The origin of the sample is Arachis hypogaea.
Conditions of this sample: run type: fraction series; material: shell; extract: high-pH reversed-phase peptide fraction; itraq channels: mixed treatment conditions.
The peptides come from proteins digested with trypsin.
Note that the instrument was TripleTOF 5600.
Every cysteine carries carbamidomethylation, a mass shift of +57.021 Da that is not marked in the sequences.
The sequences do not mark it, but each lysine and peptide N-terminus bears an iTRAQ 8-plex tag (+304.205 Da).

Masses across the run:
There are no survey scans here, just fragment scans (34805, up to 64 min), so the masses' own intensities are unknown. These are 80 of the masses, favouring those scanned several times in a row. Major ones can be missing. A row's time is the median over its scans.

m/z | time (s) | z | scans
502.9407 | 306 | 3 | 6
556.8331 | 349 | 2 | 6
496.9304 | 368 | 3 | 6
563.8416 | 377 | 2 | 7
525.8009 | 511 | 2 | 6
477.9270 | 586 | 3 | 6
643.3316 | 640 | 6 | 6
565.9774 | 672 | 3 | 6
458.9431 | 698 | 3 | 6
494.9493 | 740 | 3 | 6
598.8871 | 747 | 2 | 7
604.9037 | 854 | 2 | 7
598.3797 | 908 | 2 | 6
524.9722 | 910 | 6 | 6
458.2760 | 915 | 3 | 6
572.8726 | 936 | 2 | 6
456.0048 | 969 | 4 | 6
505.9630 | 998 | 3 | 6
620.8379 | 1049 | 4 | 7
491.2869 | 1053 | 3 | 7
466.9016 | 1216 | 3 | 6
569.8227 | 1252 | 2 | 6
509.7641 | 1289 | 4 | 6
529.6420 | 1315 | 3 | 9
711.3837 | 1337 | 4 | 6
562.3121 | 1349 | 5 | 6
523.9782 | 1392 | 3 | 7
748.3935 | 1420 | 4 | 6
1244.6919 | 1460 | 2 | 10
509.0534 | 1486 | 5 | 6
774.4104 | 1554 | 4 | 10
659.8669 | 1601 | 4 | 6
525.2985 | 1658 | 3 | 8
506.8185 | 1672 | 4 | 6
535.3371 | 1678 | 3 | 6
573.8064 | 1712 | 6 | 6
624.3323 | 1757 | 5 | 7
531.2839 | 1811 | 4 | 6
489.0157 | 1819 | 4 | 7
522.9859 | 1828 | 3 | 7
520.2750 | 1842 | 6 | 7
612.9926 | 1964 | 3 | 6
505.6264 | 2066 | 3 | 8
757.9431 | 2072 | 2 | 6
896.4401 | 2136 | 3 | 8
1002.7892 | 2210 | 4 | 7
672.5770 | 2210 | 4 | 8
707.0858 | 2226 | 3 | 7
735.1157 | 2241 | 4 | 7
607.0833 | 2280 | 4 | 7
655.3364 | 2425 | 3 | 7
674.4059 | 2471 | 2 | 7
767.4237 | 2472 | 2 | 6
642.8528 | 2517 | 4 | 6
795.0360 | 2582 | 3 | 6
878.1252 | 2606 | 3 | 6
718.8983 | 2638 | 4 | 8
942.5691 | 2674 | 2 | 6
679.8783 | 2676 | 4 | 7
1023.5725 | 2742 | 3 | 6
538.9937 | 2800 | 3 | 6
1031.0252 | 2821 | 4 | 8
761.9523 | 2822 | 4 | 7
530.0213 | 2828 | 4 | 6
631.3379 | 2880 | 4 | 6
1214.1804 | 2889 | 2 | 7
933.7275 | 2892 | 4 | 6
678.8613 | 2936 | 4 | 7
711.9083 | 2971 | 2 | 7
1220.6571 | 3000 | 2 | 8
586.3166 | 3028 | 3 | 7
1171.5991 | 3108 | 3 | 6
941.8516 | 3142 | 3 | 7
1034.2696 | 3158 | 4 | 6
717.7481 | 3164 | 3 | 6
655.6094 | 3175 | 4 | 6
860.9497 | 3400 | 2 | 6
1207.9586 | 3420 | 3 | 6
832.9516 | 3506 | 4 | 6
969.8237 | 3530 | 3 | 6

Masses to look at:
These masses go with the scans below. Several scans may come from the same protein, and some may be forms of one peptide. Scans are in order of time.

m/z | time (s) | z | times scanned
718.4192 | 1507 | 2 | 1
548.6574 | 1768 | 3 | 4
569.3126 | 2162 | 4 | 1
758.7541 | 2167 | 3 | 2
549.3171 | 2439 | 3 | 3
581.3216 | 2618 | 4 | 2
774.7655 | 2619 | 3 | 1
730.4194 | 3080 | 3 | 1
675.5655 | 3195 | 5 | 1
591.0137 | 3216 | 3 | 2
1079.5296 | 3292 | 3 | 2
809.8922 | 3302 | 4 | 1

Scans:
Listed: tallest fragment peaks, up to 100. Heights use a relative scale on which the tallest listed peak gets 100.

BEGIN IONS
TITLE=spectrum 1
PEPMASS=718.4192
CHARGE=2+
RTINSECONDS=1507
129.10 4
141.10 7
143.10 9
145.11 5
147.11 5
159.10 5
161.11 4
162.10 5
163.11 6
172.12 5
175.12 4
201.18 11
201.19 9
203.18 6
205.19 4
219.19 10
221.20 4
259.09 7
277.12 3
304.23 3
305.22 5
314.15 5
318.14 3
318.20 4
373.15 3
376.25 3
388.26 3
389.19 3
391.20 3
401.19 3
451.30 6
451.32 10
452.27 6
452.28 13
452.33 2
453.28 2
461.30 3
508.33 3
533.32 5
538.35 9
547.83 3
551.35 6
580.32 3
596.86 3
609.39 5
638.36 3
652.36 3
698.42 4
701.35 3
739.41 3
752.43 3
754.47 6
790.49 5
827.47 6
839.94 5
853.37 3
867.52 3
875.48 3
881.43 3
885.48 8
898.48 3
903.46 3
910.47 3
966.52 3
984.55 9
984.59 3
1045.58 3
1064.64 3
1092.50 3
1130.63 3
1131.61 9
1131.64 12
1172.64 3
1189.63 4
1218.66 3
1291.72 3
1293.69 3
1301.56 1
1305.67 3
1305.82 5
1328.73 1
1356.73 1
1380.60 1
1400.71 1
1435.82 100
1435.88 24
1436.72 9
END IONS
Likeliest peptide: FVFEASK
Reliability: likely
Also possible: nothing close
From: BAHD acyltransferase (Ahy_B03g061847, A0A444ZS56), if the peptide is right
Ion assignments:
* 451.32 = y1
* 538.35 = y2
* 609.39 = y3
* 984.55 = y6
* 452.28 = b1
* 551.35 = b2
* 698.42 = b3
* 827.47 = b4
* 305.22 = whole tag

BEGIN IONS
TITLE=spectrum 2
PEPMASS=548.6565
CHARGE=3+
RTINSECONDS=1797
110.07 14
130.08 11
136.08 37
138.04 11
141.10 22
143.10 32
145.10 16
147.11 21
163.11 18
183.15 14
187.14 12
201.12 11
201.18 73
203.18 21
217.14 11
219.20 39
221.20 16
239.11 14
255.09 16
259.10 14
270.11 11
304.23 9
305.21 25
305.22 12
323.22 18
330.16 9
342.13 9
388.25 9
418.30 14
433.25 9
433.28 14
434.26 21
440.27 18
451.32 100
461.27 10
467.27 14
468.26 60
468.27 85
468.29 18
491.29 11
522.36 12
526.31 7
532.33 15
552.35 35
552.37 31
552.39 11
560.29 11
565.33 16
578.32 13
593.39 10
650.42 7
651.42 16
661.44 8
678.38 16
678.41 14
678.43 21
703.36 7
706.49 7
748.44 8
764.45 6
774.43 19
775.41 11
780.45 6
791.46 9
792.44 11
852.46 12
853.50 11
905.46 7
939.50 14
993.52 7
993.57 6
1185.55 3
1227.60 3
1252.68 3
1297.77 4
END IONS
Likeliest peptide: no peptide assigned

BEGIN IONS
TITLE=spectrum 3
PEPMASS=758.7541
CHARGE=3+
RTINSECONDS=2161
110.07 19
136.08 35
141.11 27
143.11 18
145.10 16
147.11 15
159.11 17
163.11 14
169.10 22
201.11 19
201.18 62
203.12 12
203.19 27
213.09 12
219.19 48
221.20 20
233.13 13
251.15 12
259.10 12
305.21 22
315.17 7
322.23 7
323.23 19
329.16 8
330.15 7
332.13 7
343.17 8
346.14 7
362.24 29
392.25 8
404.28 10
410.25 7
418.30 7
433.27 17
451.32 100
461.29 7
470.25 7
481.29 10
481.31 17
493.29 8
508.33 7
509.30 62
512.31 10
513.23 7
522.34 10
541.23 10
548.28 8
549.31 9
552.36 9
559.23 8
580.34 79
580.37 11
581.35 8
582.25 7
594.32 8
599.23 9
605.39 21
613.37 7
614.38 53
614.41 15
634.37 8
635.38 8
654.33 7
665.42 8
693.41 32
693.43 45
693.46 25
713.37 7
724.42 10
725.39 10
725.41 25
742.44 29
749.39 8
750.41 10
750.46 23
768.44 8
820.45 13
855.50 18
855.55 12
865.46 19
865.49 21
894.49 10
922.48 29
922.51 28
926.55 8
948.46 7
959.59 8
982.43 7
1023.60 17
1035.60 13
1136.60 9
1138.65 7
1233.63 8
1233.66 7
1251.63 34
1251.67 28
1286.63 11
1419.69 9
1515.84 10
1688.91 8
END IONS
Likeliest peptide: GFAIGN(deam)GLTDPAIQYK
Reliability: confident
Also possible: nothing close
From: Carboxypeptidase (Ahy_A02g007846, A0A445EDI6)
Ion assignments:
* 451.32 = y1
* 614.38 = y2
* 742.44 = y3
* 926.55 = y5
* 1023.60 = y6
* 512.31 = y6++
* 1138.65 = y7
* 362.24 = b1
* 509.30 = b2
* 580.34 = b3
* 693.43 = b4
* 750.46 = b5
* 865.46 = b6
* 922.48 = b7
* 1251.67 = b10
* 725.41 = y3-NH3
* 1233.63 = b10-H2O
* 481.31 = a2
* 894.49 = a7
* 136.08 = immonium Y
* 305.21 = whole tag

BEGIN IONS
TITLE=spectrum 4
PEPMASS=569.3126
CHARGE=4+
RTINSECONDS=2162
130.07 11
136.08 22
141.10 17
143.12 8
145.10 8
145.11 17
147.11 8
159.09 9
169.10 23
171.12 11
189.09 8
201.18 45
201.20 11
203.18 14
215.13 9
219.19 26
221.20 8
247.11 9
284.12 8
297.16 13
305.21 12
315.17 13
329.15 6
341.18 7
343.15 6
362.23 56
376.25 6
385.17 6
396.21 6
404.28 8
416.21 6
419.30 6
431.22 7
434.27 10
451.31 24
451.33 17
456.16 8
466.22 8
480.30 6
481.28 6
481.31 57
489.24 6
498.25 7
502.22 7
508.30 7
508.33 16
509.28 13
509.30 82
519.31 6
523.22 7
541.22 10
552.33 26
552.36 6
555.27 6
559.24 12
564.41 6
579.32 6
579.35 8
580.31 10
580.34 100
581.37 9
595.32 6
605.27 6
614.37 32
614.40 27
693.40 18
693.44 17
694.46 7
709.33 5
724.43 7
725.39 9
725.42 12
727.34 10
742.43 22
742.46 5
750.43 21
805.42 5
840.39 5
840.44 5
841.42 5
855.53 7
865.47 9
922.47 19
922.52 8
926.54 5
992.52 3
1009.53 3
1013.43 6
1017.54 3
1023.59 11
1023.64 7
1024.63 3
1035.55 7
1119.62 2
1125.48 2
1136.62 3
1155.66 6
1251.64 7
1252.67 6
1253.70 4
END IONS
Same neutral mass as scan 3, at another charge and at about the same time. Recurring here: scan 3's b1, b2, b3, b4, b6, y1 and y3.
Likeliest peptide: GFAIGN(deam)GLTDPAIQYK
Reliability: confident
Also possible: nothing close
From: Carboxypeptidase (Ahy_A02g007846, A0A445EDI6)
Ion assignments:
* 451.31 = y1
* 742.43 = y3
* 855.53 = y4
* 362.23 = b1
* 509.30 = b2
* 580.34 = b3
* 693.44 = b4
* 750.43 = b5
* 865.47 = b6
* 1136.62 = b9
* 1251.64 = b10
* 725.42 = y3-NH3
* 1119.62 = b9-NH3
* 481.31 = a2
* 284.12 = int(DPA)
* 385.17 = int(TDPA)
* 136.08 = immonium Y
* 305.21 = whole tag

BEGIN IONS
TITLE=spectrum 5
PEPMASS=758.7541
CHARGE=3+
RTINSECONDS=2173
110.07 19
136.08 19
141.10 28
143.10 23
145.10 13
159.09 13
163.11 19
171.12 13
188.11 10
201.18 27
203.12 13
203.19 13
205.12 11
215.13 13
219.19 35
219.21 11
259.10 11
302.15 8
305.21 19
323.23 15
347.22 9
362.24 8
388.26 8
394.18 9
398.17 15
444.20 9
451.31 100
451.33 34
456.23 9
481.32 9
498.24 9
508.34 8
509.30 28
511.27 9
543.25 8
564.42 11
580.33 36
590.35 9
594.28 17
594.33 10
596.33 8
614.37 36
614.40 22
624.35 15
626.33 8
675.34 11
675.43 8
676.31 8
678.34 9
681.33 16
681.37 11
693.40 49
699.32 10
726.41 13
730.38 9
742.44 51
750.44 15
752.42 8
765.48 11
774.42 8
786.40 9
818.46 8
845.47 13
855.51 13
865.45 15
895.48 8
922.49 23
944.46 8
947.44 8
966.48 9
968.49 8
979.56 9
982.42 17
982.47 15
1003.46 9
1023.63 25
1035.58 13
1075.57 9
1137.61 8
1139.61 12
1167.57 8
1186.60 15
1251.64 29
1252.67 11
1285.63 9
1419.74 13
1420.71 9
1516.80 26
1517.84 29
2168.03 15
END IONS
The same precursor as scan 3 and at about the same time. Recurring here: scan 3's b1, b2, b3, b6, b7, y1, y2 and y3.
Likeliest peptide: GFAIGN(deam)GLTDPAIQYK
Reliability: confident
Also possible: nothing close
From: Carboxypeptidase (Ahy_A02g007846, A0A445EDI6)
Ion assignments:
* 451.31 = y1
* 614.37 = y2
* 742.44 = y3
* 855.51 = y4
* 1023.63 = y6
* 362.24 = b1
* 509.30 = b2
* 580.33 = b3
* 750.44 = b5
* 865.45 = b6
* 922.49 = b7
* 1035.58 = b8
* 1251.64 = b10
* 1419.74 = b12
* 136.08 = immonium Y
* 305.21 = whole tag

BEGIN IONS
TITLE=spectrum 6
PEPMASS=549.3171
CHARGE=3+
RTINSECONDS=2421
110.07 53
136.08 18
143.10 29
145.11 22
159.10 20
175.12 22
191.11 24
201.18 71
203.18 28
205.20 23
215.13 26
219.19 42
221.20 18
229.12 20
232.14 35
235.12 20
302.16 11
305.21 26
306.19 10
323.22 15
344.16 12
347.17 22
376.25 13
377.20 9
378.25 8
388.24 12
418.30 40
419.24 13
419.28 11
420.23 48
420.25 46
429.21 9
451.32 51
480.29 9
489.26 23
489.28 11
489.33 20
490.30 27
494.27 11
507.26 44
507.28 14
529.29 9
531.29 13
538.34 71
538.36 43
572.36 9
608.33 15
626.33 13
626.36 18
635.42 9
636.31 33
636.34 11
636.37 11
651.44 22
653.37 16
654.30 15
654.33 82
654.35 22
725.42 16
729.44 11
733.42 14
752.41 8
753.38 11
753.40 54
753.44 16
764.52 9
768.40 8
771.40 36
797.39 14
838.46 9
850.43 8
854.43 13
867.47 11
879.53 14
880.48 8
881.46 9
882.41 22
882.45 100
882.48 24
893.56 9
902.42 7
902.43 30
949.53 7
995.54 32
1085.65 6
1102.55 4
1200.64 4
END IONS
Likeliest peptide: DSFVELLSK
Reliability: confident
Also possible: nothing close
From: Acetylornithine deacetylase (Ahy_B05g079769, A0A444ZAW8)
Ion assignments:
* 451.32 = y1
* 538.34 = y2
* 651.44 = y3
* 764.52 = y4
* 893.56 = y5
* 507.28 = b2
* 654.33 = b3
* 753.40 = b4
* 882.45 = b5
* 995.54 = b6
* 489.26 = b2-H2O
* 636.34 = b3-H2O
* 626.33 = a3
* 305.21 = whole tag

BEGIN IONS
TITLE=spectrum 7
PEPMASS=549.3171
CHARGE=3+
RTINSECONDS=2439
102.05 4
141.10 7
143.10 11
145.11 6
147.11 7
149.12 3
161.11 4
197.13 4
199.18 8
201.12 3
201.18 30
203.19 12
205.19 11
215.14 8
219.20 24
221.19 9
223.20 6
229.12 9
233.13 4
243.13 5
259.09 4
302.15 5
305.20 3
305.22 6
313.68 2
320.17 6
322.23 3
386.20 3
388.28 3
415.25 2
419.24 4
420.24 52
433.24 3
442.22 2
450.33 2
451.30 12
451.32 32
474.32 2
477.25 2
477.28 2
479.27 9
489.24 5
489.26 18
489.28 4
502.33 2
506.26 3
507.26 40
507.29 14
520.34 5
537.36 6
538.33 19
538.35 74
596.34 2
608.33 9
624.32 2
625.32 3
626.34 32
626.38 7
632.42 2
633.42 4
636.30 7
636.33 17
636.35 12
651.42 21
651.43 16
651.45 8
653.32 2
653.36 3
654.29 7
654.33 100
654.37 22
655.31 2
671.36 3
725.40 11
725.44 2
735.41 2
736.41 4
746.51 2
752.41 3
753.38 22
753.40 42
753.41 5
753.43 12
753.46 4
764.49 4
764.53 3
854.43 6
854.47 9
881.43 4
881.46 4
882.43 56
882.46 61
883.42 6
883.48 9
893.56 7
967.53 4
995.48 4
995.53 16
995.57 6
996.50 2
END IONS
The same precursor as scan 6 and at about the same time. Recurring here: scan 6's b4, b5, b6, y1, y2, y3, y4 and y5.
Likeliest peptide: DSFVELLSK
Reliability: confident
Also possible: nothing close
From: Acetylornithine deacetylase (Ahy_B05g079769, A0A444ZAW8)
Ion assignments:
* 451.32 = y1
* 538.35 = y2
* 651.43 = y3
* 764.53 = y4
* 893.56 = y5
* 420.24 = b1
* 507.26 = b2
* 654.33 = b3
* 753.41 = b4
* 882.46 = b5
* 995.53 = b6
* 520.34 = y2-H2O
* 633.42 = y3-H2O
* 746.51 = y4-H2O
* 489.26 = b2-H2O
* 636.33 = b3-H2O
* 479.27 = a2
* 626.34 = a3
* 215.14 = int(EL-CO)
* 229.12 = int(VE)
* 243.13 = int(EL)
* 102.05 = immonium E

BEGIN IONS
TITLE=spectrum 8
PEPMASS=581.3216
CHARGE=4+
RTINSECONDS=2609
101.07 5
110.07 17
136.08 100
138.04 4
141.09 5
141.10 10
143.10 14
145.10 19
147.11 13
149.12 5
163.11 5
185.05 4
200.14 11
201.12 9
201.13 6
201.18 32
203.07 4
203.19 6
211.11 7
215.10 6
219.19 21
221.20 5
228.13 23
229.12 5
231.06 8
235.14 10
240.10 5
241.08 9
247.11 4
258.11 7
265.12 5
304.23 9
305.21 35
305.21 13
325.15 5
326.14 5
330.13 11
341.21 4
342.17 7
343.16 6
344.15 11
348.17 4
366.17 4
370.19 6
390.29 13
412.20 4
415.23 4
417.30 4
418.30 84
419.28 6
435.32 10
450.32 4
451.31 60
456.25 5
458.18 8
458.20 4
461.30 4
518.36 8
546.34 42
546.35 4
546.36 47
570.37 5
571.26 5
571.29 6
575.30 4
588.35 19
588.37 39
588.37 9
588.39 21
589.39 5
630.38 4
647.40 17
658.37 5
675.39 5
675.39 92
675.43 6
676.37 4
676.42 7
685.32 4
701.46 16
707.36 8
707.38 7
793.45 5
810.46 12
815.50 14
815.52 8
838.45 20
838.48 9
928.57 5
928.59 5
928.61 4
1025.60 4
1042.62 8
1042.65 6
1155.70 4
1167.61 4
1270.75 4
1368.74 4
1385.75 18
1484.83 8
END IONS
Likeliest peptide: LQEYVDDINLNIHK
Reliability: confident
Also possible: nothing close
From: Acetylornithine deacetylase (Ahy_B05g079769, A0A444ZAW8)
Ion assignments:
* 451.31 = y1
* 588.37 = y2
* 701.46 = y3
* 815.50 = y4
* 928.59 = y5
* 1042.62 = y6
* 1155.70 = y7
* 1270.75 = y8
* 1385.75 = y9
* 1484.83 = y10
* 418.30 = b1
* 546.36 = b2
* 675.39 = b3
* 838.45 = b4
* 1167.61 = b7
* 570.37 = y2-H2O
* 1025.60 = y6-NH3
* 1368.74 = y9-NH3
* 658.37 = b3-NH3
* 390.29 = a1
* 518.36 = a2
* 647.40 = a3
* 810.46 = a4
* 200.14 = int(IN-CO)
* 215.10 = int(VD)
* 228.13 = int(IN)
* 330.13 = int(VDD)
* 341.21 = int(INL)
* 342.17 = int(NLN)
* 343.16 = int(DIN)
* 344.15 = int(DDI)
* 458.18 = int(DDIN)
* 110.07 = immonium H
* 136.08 = immonium Y
* 305.21 = whole tag

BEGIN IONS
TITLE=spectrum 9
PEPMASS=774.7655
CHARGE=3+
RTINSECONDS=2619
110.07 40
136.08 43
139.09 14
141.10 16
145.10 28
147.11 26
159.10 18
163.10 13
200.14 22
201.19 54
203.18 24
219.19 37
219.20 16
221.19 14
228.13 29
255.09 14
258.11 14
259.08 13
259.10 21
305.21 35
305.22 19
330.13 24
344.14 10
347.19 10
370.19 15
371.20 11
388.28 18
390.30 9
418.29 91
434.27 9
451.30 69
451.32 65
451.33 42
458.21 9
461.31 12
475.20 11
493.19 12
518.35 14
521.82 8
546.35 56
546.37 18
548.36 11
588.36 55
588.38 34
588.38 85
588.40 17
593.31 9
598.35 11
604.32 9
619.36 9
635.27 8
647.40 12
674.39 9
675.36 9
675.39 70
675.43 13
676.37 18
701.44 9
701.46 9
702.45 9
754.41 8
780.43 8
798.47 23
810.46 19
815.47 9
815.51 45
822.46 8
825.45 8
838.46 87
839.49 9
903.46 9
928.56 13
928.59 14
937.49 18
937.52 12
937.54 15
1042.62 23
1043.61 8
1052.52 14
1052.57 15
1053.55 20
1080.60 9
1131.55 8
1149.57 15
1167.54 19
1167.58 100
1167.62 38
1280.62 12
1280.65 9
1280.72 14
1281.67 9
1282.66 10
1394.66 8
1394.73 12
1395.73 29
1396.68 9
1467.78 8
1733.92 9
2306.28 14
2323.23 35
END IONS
The same neutral mass as scan 8, at another charge and at about the same time. The peaks in common include that scan's b4, b7, y1, y2, y3, y4, y5 and y6.
Likeliest peptide: LQEYVDDINLNIHK
Reliability: confident
Also possible: nothing close
From: Acetylornithine deacetylase (Ahy_B05g079769, A0A444ZAW8)
Ion assignments:
* 451.32 = y1
* 588.38 = y2
* 701.46 = y3
* 815.51 = y4
* 928.59 = y5
* 1042.62 = y6
* 521.82 = y6++
* 418.29 = b1
* 546.35 = b2
* 675.39 = b3
* 838.46 = b4
* 937.54 = b5
* 1052.57 = b6
* 1167.58 = b7
* 1280.65 = b8
* 1394.73 = b9
* 798.47 = y4-NH3
* 1467.78 = y10-NH3
* 1149.57 = b7-H2O
* 390.30 = a1
* 518.35 = a2
* 647.40 = a3
* 810.46 = a4
* 344.14 = int(DDI)
* 493.19 = int(YVDD)
* 110.07 = immonium H
* 136.08 = immonium Y

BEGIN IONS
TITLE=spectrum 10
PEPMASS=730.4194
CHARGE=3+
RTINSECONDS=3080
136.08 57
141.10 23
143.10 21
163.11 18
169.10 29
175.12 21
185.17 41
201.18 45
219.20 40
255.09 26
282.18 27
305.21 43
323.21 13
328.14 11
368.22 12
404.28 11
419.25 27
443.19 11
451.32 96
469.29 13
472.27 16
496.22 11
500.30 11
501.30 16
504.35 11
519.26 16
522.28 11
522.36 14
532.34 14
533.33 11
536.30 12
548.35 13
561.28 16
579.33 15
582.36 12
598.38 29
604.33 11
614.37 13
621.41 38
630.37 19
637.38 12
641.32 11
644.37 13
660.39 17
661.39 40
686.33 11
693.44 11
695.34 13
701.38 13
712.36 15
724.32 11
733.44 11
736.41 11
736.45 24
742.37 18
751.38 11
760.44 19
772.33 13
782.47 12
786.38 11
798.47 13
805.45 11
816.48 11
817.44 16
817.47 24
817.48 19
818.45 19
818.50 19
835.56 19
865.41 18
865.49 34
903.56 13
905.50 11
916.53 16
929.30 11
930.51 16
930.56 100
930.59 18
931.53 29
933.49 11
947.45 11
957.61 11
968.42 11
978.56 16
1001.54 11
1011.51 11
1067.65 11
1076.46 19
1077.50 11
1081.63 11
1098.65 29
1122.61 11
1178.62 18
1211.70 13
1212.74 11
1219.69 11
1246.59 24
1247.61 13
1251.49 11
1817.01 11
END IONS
Likeliest peptide: NLEVGIPALLEDGIK
Reliability: confident
Also possible: nothing close
From: Carboxypeptidase (Ahy_A02g007846, A0A445EDI6)
Ion assignments:
* 451.32 = y1
* 621.41 = y3
* 736.45 = y4
* 865.49 = y5
* 978.56 = y6
* 630.37 = y9++
* 419.25 = b1
* 532.34 = b2
* 661.39 = b3
* 760.44 = b4
* 817.47 = b5
* 930.56 = b6
* 1098.65 = b8
* 1211.70 = b9
* 1081.63 = b8-NH3
* 504.35 = a2
* 305.21 = whole tag

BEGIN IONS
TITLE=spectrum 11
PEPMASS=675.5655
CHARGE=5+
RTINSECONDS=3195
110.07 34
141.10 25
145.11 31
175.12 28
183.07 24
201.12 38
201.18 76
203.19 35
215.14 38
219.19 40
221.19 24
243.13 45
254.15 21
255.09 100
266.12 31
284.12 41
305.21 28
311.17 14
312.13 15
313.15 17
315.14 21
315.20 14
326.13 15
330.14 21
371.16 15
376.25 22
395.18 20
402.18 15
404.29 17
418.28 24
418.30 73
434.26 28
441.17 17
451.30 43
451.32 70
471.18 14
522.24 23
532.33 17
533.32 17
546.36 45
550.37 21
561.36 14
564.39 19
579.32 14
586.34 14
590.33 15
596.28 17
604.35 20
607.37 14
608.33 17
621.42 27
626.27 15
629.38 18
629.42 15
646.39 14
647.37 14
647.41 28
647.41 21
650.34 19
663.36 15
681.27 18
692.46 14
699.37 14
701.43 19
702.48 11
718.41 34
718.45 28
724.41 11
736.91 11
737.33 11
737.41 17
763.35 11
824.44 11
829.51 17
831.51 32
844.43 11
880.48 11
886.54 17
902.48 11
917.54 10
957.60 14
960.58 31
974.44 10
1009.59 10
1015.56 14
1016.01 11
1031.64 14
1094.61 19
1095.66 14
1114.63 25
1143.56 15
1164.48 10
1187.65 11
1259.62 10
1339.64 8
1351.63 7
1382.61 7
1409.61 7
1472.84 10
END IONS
Likeliest peptide: LQTALEATVLEVDDVSYQHAGHAAVK
Reliability: probable
Also possible: nothing close
From: BolA-like protein (Ahy_A05g023597, A0A445D3W4)
Ion assignments:
* 451.32 = y1
* 621.42 = y3
* 692.46 = y4
* 829.51 = y5
* 886.54 = y6
* 736.91 = y11++
* 418.30 = b1
* 546.36 = b2
* 647.41 = b3
* 718.45 = b4
* 960.58 = b6
* 1114.63 = b8-H2O
* 110.07 = immonium H
* 737.41 = y11++ 13C

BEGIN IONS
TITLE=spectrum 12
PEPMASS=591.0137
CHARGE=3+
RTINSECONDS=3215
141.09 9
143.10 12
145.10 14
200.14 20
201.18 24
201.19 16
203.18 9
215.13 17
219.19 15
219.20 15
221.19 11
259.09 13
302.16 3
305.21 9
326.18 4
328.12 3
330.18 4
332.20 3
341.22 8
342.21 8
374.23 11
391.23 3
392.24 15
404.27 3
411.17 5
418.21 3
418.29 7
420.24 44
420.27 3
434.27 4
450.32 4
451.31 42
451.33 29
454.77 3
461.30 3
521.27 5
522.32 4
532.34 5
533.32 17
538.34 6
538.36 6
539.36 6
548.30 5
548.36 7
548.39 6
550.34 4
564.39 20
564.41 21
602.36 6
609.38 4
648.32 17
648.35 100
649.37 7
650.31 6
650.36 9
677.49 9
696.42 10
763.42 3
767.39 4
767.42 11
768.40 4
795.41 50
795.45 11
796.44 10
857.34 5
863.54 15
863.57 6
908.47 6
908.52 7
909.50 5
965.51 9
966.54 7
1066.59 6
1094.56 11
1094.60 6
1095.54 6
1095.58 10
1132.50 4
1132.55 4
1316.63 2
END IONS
Likeliest peptide: DLDFIGEILK
Reliability: confident
Also possible: nothing close
From: BAHD acyltransferase (Ahy_B03g061847, A0A444ZS56)
Ion assignments:
* 451.31 = y1
* 564.41 = y2
* 677.49 = y3
* 863.54 = y5
* 420.24 = b1
* 533.32 = b2
* 648.35 = b3
* 795.41 = b4
* 965.51 = b6
* 1094.56 = b7
* 392.24 = a1
* 305.21 = whole tag

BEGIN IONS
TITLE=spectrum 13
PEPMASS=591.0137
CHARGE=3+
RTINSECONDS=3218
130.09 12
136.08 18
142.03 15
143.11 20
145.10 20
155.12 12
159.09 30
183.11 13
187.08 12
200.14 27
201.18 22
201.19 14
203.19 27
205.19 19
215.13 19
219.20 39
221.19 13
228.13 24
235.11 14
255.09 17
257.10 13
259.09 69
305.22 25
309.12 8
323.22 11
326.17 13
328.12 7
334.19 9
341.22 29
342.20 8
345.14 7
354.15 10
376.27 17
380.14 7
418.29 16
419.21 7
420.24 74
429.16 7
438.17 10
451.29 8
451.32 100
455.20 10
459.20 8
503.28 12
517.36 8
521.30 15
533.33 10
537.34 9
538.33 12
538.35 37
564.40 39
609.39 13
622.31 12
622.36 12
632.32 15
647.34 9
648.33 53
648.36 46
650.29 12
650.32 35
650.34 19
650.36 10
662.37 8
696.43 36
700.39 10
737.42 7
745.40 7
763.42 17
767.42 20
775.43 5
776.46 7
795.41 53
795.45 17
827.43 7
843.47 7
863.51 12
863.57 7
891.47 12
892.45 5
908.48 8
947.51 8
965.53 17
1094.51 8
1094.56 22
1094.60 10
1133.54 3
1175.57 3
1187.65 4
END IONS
The same precursor as scan 12 and at about the same time. The peaks in common include scan 12's b1, b2, b3, b4, b6, b7, y1 and y2.
Likeliest peptide: DLDFIGEILK
Reliability: confident
Also possible: nothing close
From: BAHD acyltransferase (Ahy_B03g061847, A0A444ZS56)
Ion assignments:
* 451.32 = y1
* 564.40 = y2
* 420.24 = b1
* 533.33 = b2
* 648.36 = b3
* 795.41 = b4
* 965.53 = b6
* 1094.56 = b7
* 947.51 = b6-H2O
* 767.42 = a4
* 305.22 = whole tag

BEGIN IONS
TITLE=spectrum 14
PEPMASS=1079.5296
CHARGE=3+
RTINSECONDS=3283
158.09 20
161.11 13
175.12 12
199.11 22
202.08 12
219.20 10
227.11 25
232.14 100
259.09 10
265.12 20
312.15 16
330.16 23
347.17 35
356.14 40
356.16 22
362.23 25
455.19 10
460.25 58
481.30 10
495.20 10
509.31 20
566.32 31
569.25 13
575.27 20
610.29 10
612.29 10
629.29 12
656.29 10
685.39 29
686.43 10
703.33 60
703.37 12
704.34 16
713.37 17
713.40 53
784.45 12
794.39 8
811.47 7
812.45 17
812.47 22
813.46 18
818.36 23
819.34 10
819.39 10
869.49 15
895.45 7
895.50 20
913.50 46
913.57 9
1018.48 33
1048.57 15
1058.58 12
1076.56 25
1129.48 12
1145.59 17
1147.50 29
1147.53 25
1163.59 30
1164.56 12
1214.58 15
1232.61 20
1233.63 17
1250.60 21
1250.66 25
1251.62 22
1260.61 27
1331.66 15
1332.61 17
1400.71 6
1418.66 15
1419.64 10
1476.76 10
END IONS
Likeliest peptide: GFGFVTYSSPEEVNSAIESLDGADLN(deam)GR
Reliability: probable
Also possible: nothing close
From: RRM domain-containing protein (Ahy_A02g005501, A0A445E6X1)
Ion assignments:
* 175.12 = y1
* 232.14 = y2
* 347.17 = y3
* 460.25 = y4
* 703.33 = y7
* 818.36 = y8
* 1018.48 = y10
* 1147.53 = y11
* 1260.61 = y12
* 1331.66 = y13
* 1418.66 = y14
* 362.23 = b1
* 509.31 = b2
* 566.32 = b3
* 713.40 = b4
* 812.45 = b5
* 913.50 = b6
* 1076.56 = b7
* 1163.59 = b8
* 1250.66 = b9
* 1476.76 = b11
* 158.09 = y1-NH3
* 629.29 = y6-NH3
* 895.50 = b6-H2O
* 1058.58 = b7-H2O
* 1145.59 = b8-H2O
* 1232.61 = b9-H2O
* 481.30 = a2
* 1048.57 = a7
* 202.08 = int(NS)
* 259.09 = int(EE)
* 265.12 = int(TY)
* 356.14 = int(PEE)
* 569.25 = int(PEEVN)
* 656.29 = int(PEEVNS)
* 813.46 = b5 13C

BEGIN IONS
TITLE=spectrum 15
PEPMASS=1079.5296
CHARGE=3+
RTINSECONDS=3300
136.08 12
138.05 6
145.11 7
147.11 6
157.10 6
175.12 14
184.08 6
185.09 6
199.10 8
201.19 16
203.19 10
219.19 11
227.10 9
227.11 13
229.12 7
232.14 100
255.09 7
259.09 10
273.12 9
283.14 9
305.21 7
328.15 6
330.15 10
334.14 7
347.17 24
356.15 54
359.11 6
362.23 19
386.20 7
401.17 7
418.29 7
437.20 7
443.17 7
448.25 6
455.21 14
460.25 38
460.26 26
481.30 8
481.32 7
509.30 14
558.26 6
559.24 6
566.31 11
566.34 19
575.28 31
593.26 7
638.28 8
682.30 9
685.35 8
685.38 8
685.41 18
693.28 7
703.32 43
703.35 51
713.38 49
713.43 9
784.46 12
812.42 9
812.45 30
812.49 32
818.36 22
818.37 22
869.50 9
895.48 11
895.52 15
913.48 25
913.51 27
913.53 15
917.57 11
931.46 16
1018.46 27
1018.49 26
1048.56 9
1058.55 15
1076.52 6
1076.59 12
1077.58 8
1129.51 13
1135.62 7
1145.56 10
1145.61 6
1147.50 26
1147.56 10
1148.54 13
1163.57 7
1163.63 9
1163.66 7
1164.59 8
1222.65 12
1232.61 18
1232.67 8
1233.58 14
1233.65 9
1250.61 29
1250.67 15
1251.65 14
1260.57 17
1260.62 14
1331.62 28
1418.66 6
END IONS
The same precursor as scan 14 and at about the same time. Recurring here: scan 14's y2, y3, y4, y7, y8, y10, y12 and y14.
Likeliest peptide: GFGFVTYSSPEEVNSAIESLDGADLN(deam)GR
Reliability: possible
Also possible: nothing close
From: RRM domain-containing protein (Ahy_A02g005501, A0A445E6X1), if the peptide is right
Ion assignments:
* 175.12 = y1
* 232.14 = y2
* 347.17 = y3
* 460.25 = y4
* 575.28 = y5
* 703.32 = y7
* 818.36 = y8
* 931.46 = y9
* 1018.49 = y10
* 1147.50 = y11
* 1260.62 = y12
* 1331.62 = y13
* 1418.66 = y14
* 362.23 = b1
* 509.30 = b2
* 566.34 = b3
* 713.38 = b4
* 812.45 = b5
* 913.51 = b6
* 1076.59 = b7
* 1163.63 = b8
* 1250.61 = b9
* 330.15 = y3-NH3
* 401.17 = y8-NH3++
* 1129.51 = y11-H2O
* 895.48 = b6-H2O
* 1058.55 = b7-H2O
* 1145.61 = b8-H2O
* 1232.61 = b9-H2O
* 481.32 = a2
* 784.46 = a5
* 1222.65 = a9
* 259.09 = int(EE)
* 356.15 = int(PEE)
* 386.20 = int(NSAI)
* 136.08 = immonium Y

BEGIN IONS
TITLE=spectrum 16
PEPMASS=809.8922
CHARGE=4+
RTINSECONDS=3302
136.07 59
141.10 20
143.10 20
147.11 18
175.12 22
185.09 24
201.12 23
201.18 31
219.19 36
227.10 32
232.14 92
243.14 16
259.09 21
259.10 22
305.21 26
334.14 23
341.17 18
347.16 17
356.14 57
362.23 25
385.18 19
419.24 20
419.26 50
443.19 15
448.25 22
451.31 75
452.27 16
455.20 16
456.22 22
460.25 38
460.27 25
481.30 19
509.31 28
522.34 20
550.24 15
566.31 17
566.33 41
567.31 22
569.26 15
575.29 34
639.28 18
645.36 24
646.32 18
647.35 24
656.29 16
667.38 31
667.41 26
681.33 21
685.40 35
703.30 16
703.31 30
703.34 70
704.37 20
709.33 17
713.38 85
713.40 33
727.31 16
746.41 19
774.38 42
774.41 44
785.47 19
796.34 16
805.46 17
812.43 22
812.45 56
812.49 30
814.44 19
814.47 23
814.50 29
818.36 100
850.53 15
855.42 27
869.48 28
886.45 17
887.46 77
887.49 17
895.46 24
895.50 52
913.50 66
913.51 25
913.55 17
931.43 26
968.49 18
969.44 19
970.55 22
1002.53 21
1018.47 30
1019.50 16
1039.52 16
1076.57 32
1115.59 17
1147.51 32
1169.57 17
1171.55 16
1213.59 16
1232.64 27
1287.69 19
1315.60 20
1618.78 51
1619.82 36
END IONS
Same neutral mass as scan 14, at another charge and at about the same time. Recurring here: scan 14's y1, y2, y3, y4, y7, y8, y10 and y11.
Likeliest peptide: GFGFVTYSSPEEVNSAIESLDGADLN(deam)GR
Reliability: confident
Also possible: nothing close
From: RRM domain-containing protein (Ahy_A02g005501, A0A445E6X1)
Ion assignments:
* 175.12 = y1
* 232.14 = y2
* 347.16 = y3
* 460.25 = y4
* 575.29 = y5
* 646.32 = y6
* 703.34 = y7
* 818.36 = y8
* 1018.47 = y10
* 1147.51 = y11
* 509.31 = b2
* 566.33 = b3
* 713.40 = b4
* 812.45 = b5
* 913.51 = b6
* 1076.57 = b7
* 895.50 = b6-H2O
* 1232.64 = b9-H2O
* 481.30 = a2
* 685.40 = a4
* 1618.78 = precursor++
* 569.26 = int(PEEVN)
* 656.29 = int(PEEVNS)
* 136.07 = immonium Y

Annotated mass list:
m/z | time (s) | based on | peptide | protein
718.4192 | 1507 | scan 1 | FVFEASK (uncertain) | BAHD acyltransferase (A0A444ZS56), if the peptide is right
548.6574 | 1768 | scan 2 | no label | -
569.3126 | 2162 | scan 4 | GFAIGN(deam)GLTDPAIQYK | Carboxypeptidase (A0A445EDI6)
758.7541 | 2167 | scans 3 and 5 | GFAIGN(deam)GLTDPAIQYK | Carboxypeptidase (A0A445EDI6)
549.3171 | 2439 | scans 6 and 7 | DSFVELLSK | Acetylornithine deacetylase (A0A444ZAW8)
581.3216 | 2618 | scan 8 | LQEYVDDINLNIHK | Acetylornithine deacetylase (A0A444ZAW8)
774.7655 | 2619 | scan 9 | LQEYVDDINLNIHK | Acetylornithine deacetylase (A0A444ZAW8)
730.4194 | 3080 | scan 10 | NLEVGIPALLEDGIK | Carboxypeptidase (A0A445EDI6)
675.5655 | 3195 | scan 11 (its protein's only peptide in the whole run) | LQTALEATVLEVDDVSYQHAGHAAVK | BolA-like protein (A0A445D3W4) (rests on one peptide)
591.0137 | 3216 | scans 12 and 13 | DLDFIGEILK | BAHD acyltransferase (A0A444ZS56)
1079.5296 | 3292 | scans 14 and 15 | GFGFVTYSSPEEVNSAIESLDGADLN(deam)GR | RRM domain-containing protein (A0A445E6X1)
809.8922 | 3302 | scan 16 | GFGFVTYSSPEEVNSAIESLDGADLN(deam)GR | RRM domain-containing protein (A0A445E6X1)

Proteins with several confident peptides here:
- Scans 3, 4, 5 and 10: 2 peptides of Carboxypeptidase (Ahy_A02g007846, A0A445EDI6). These scans cover residues 256-271 and 393-407 of its 509 residues.
- Scans 6, 7, 8 and 9: 2 peptides of Acetylornithine deacetylase (Ahy_B05g079769, A0A444ZAW8). These scans cover residues 14-22 and 306-319 of its 436 residues.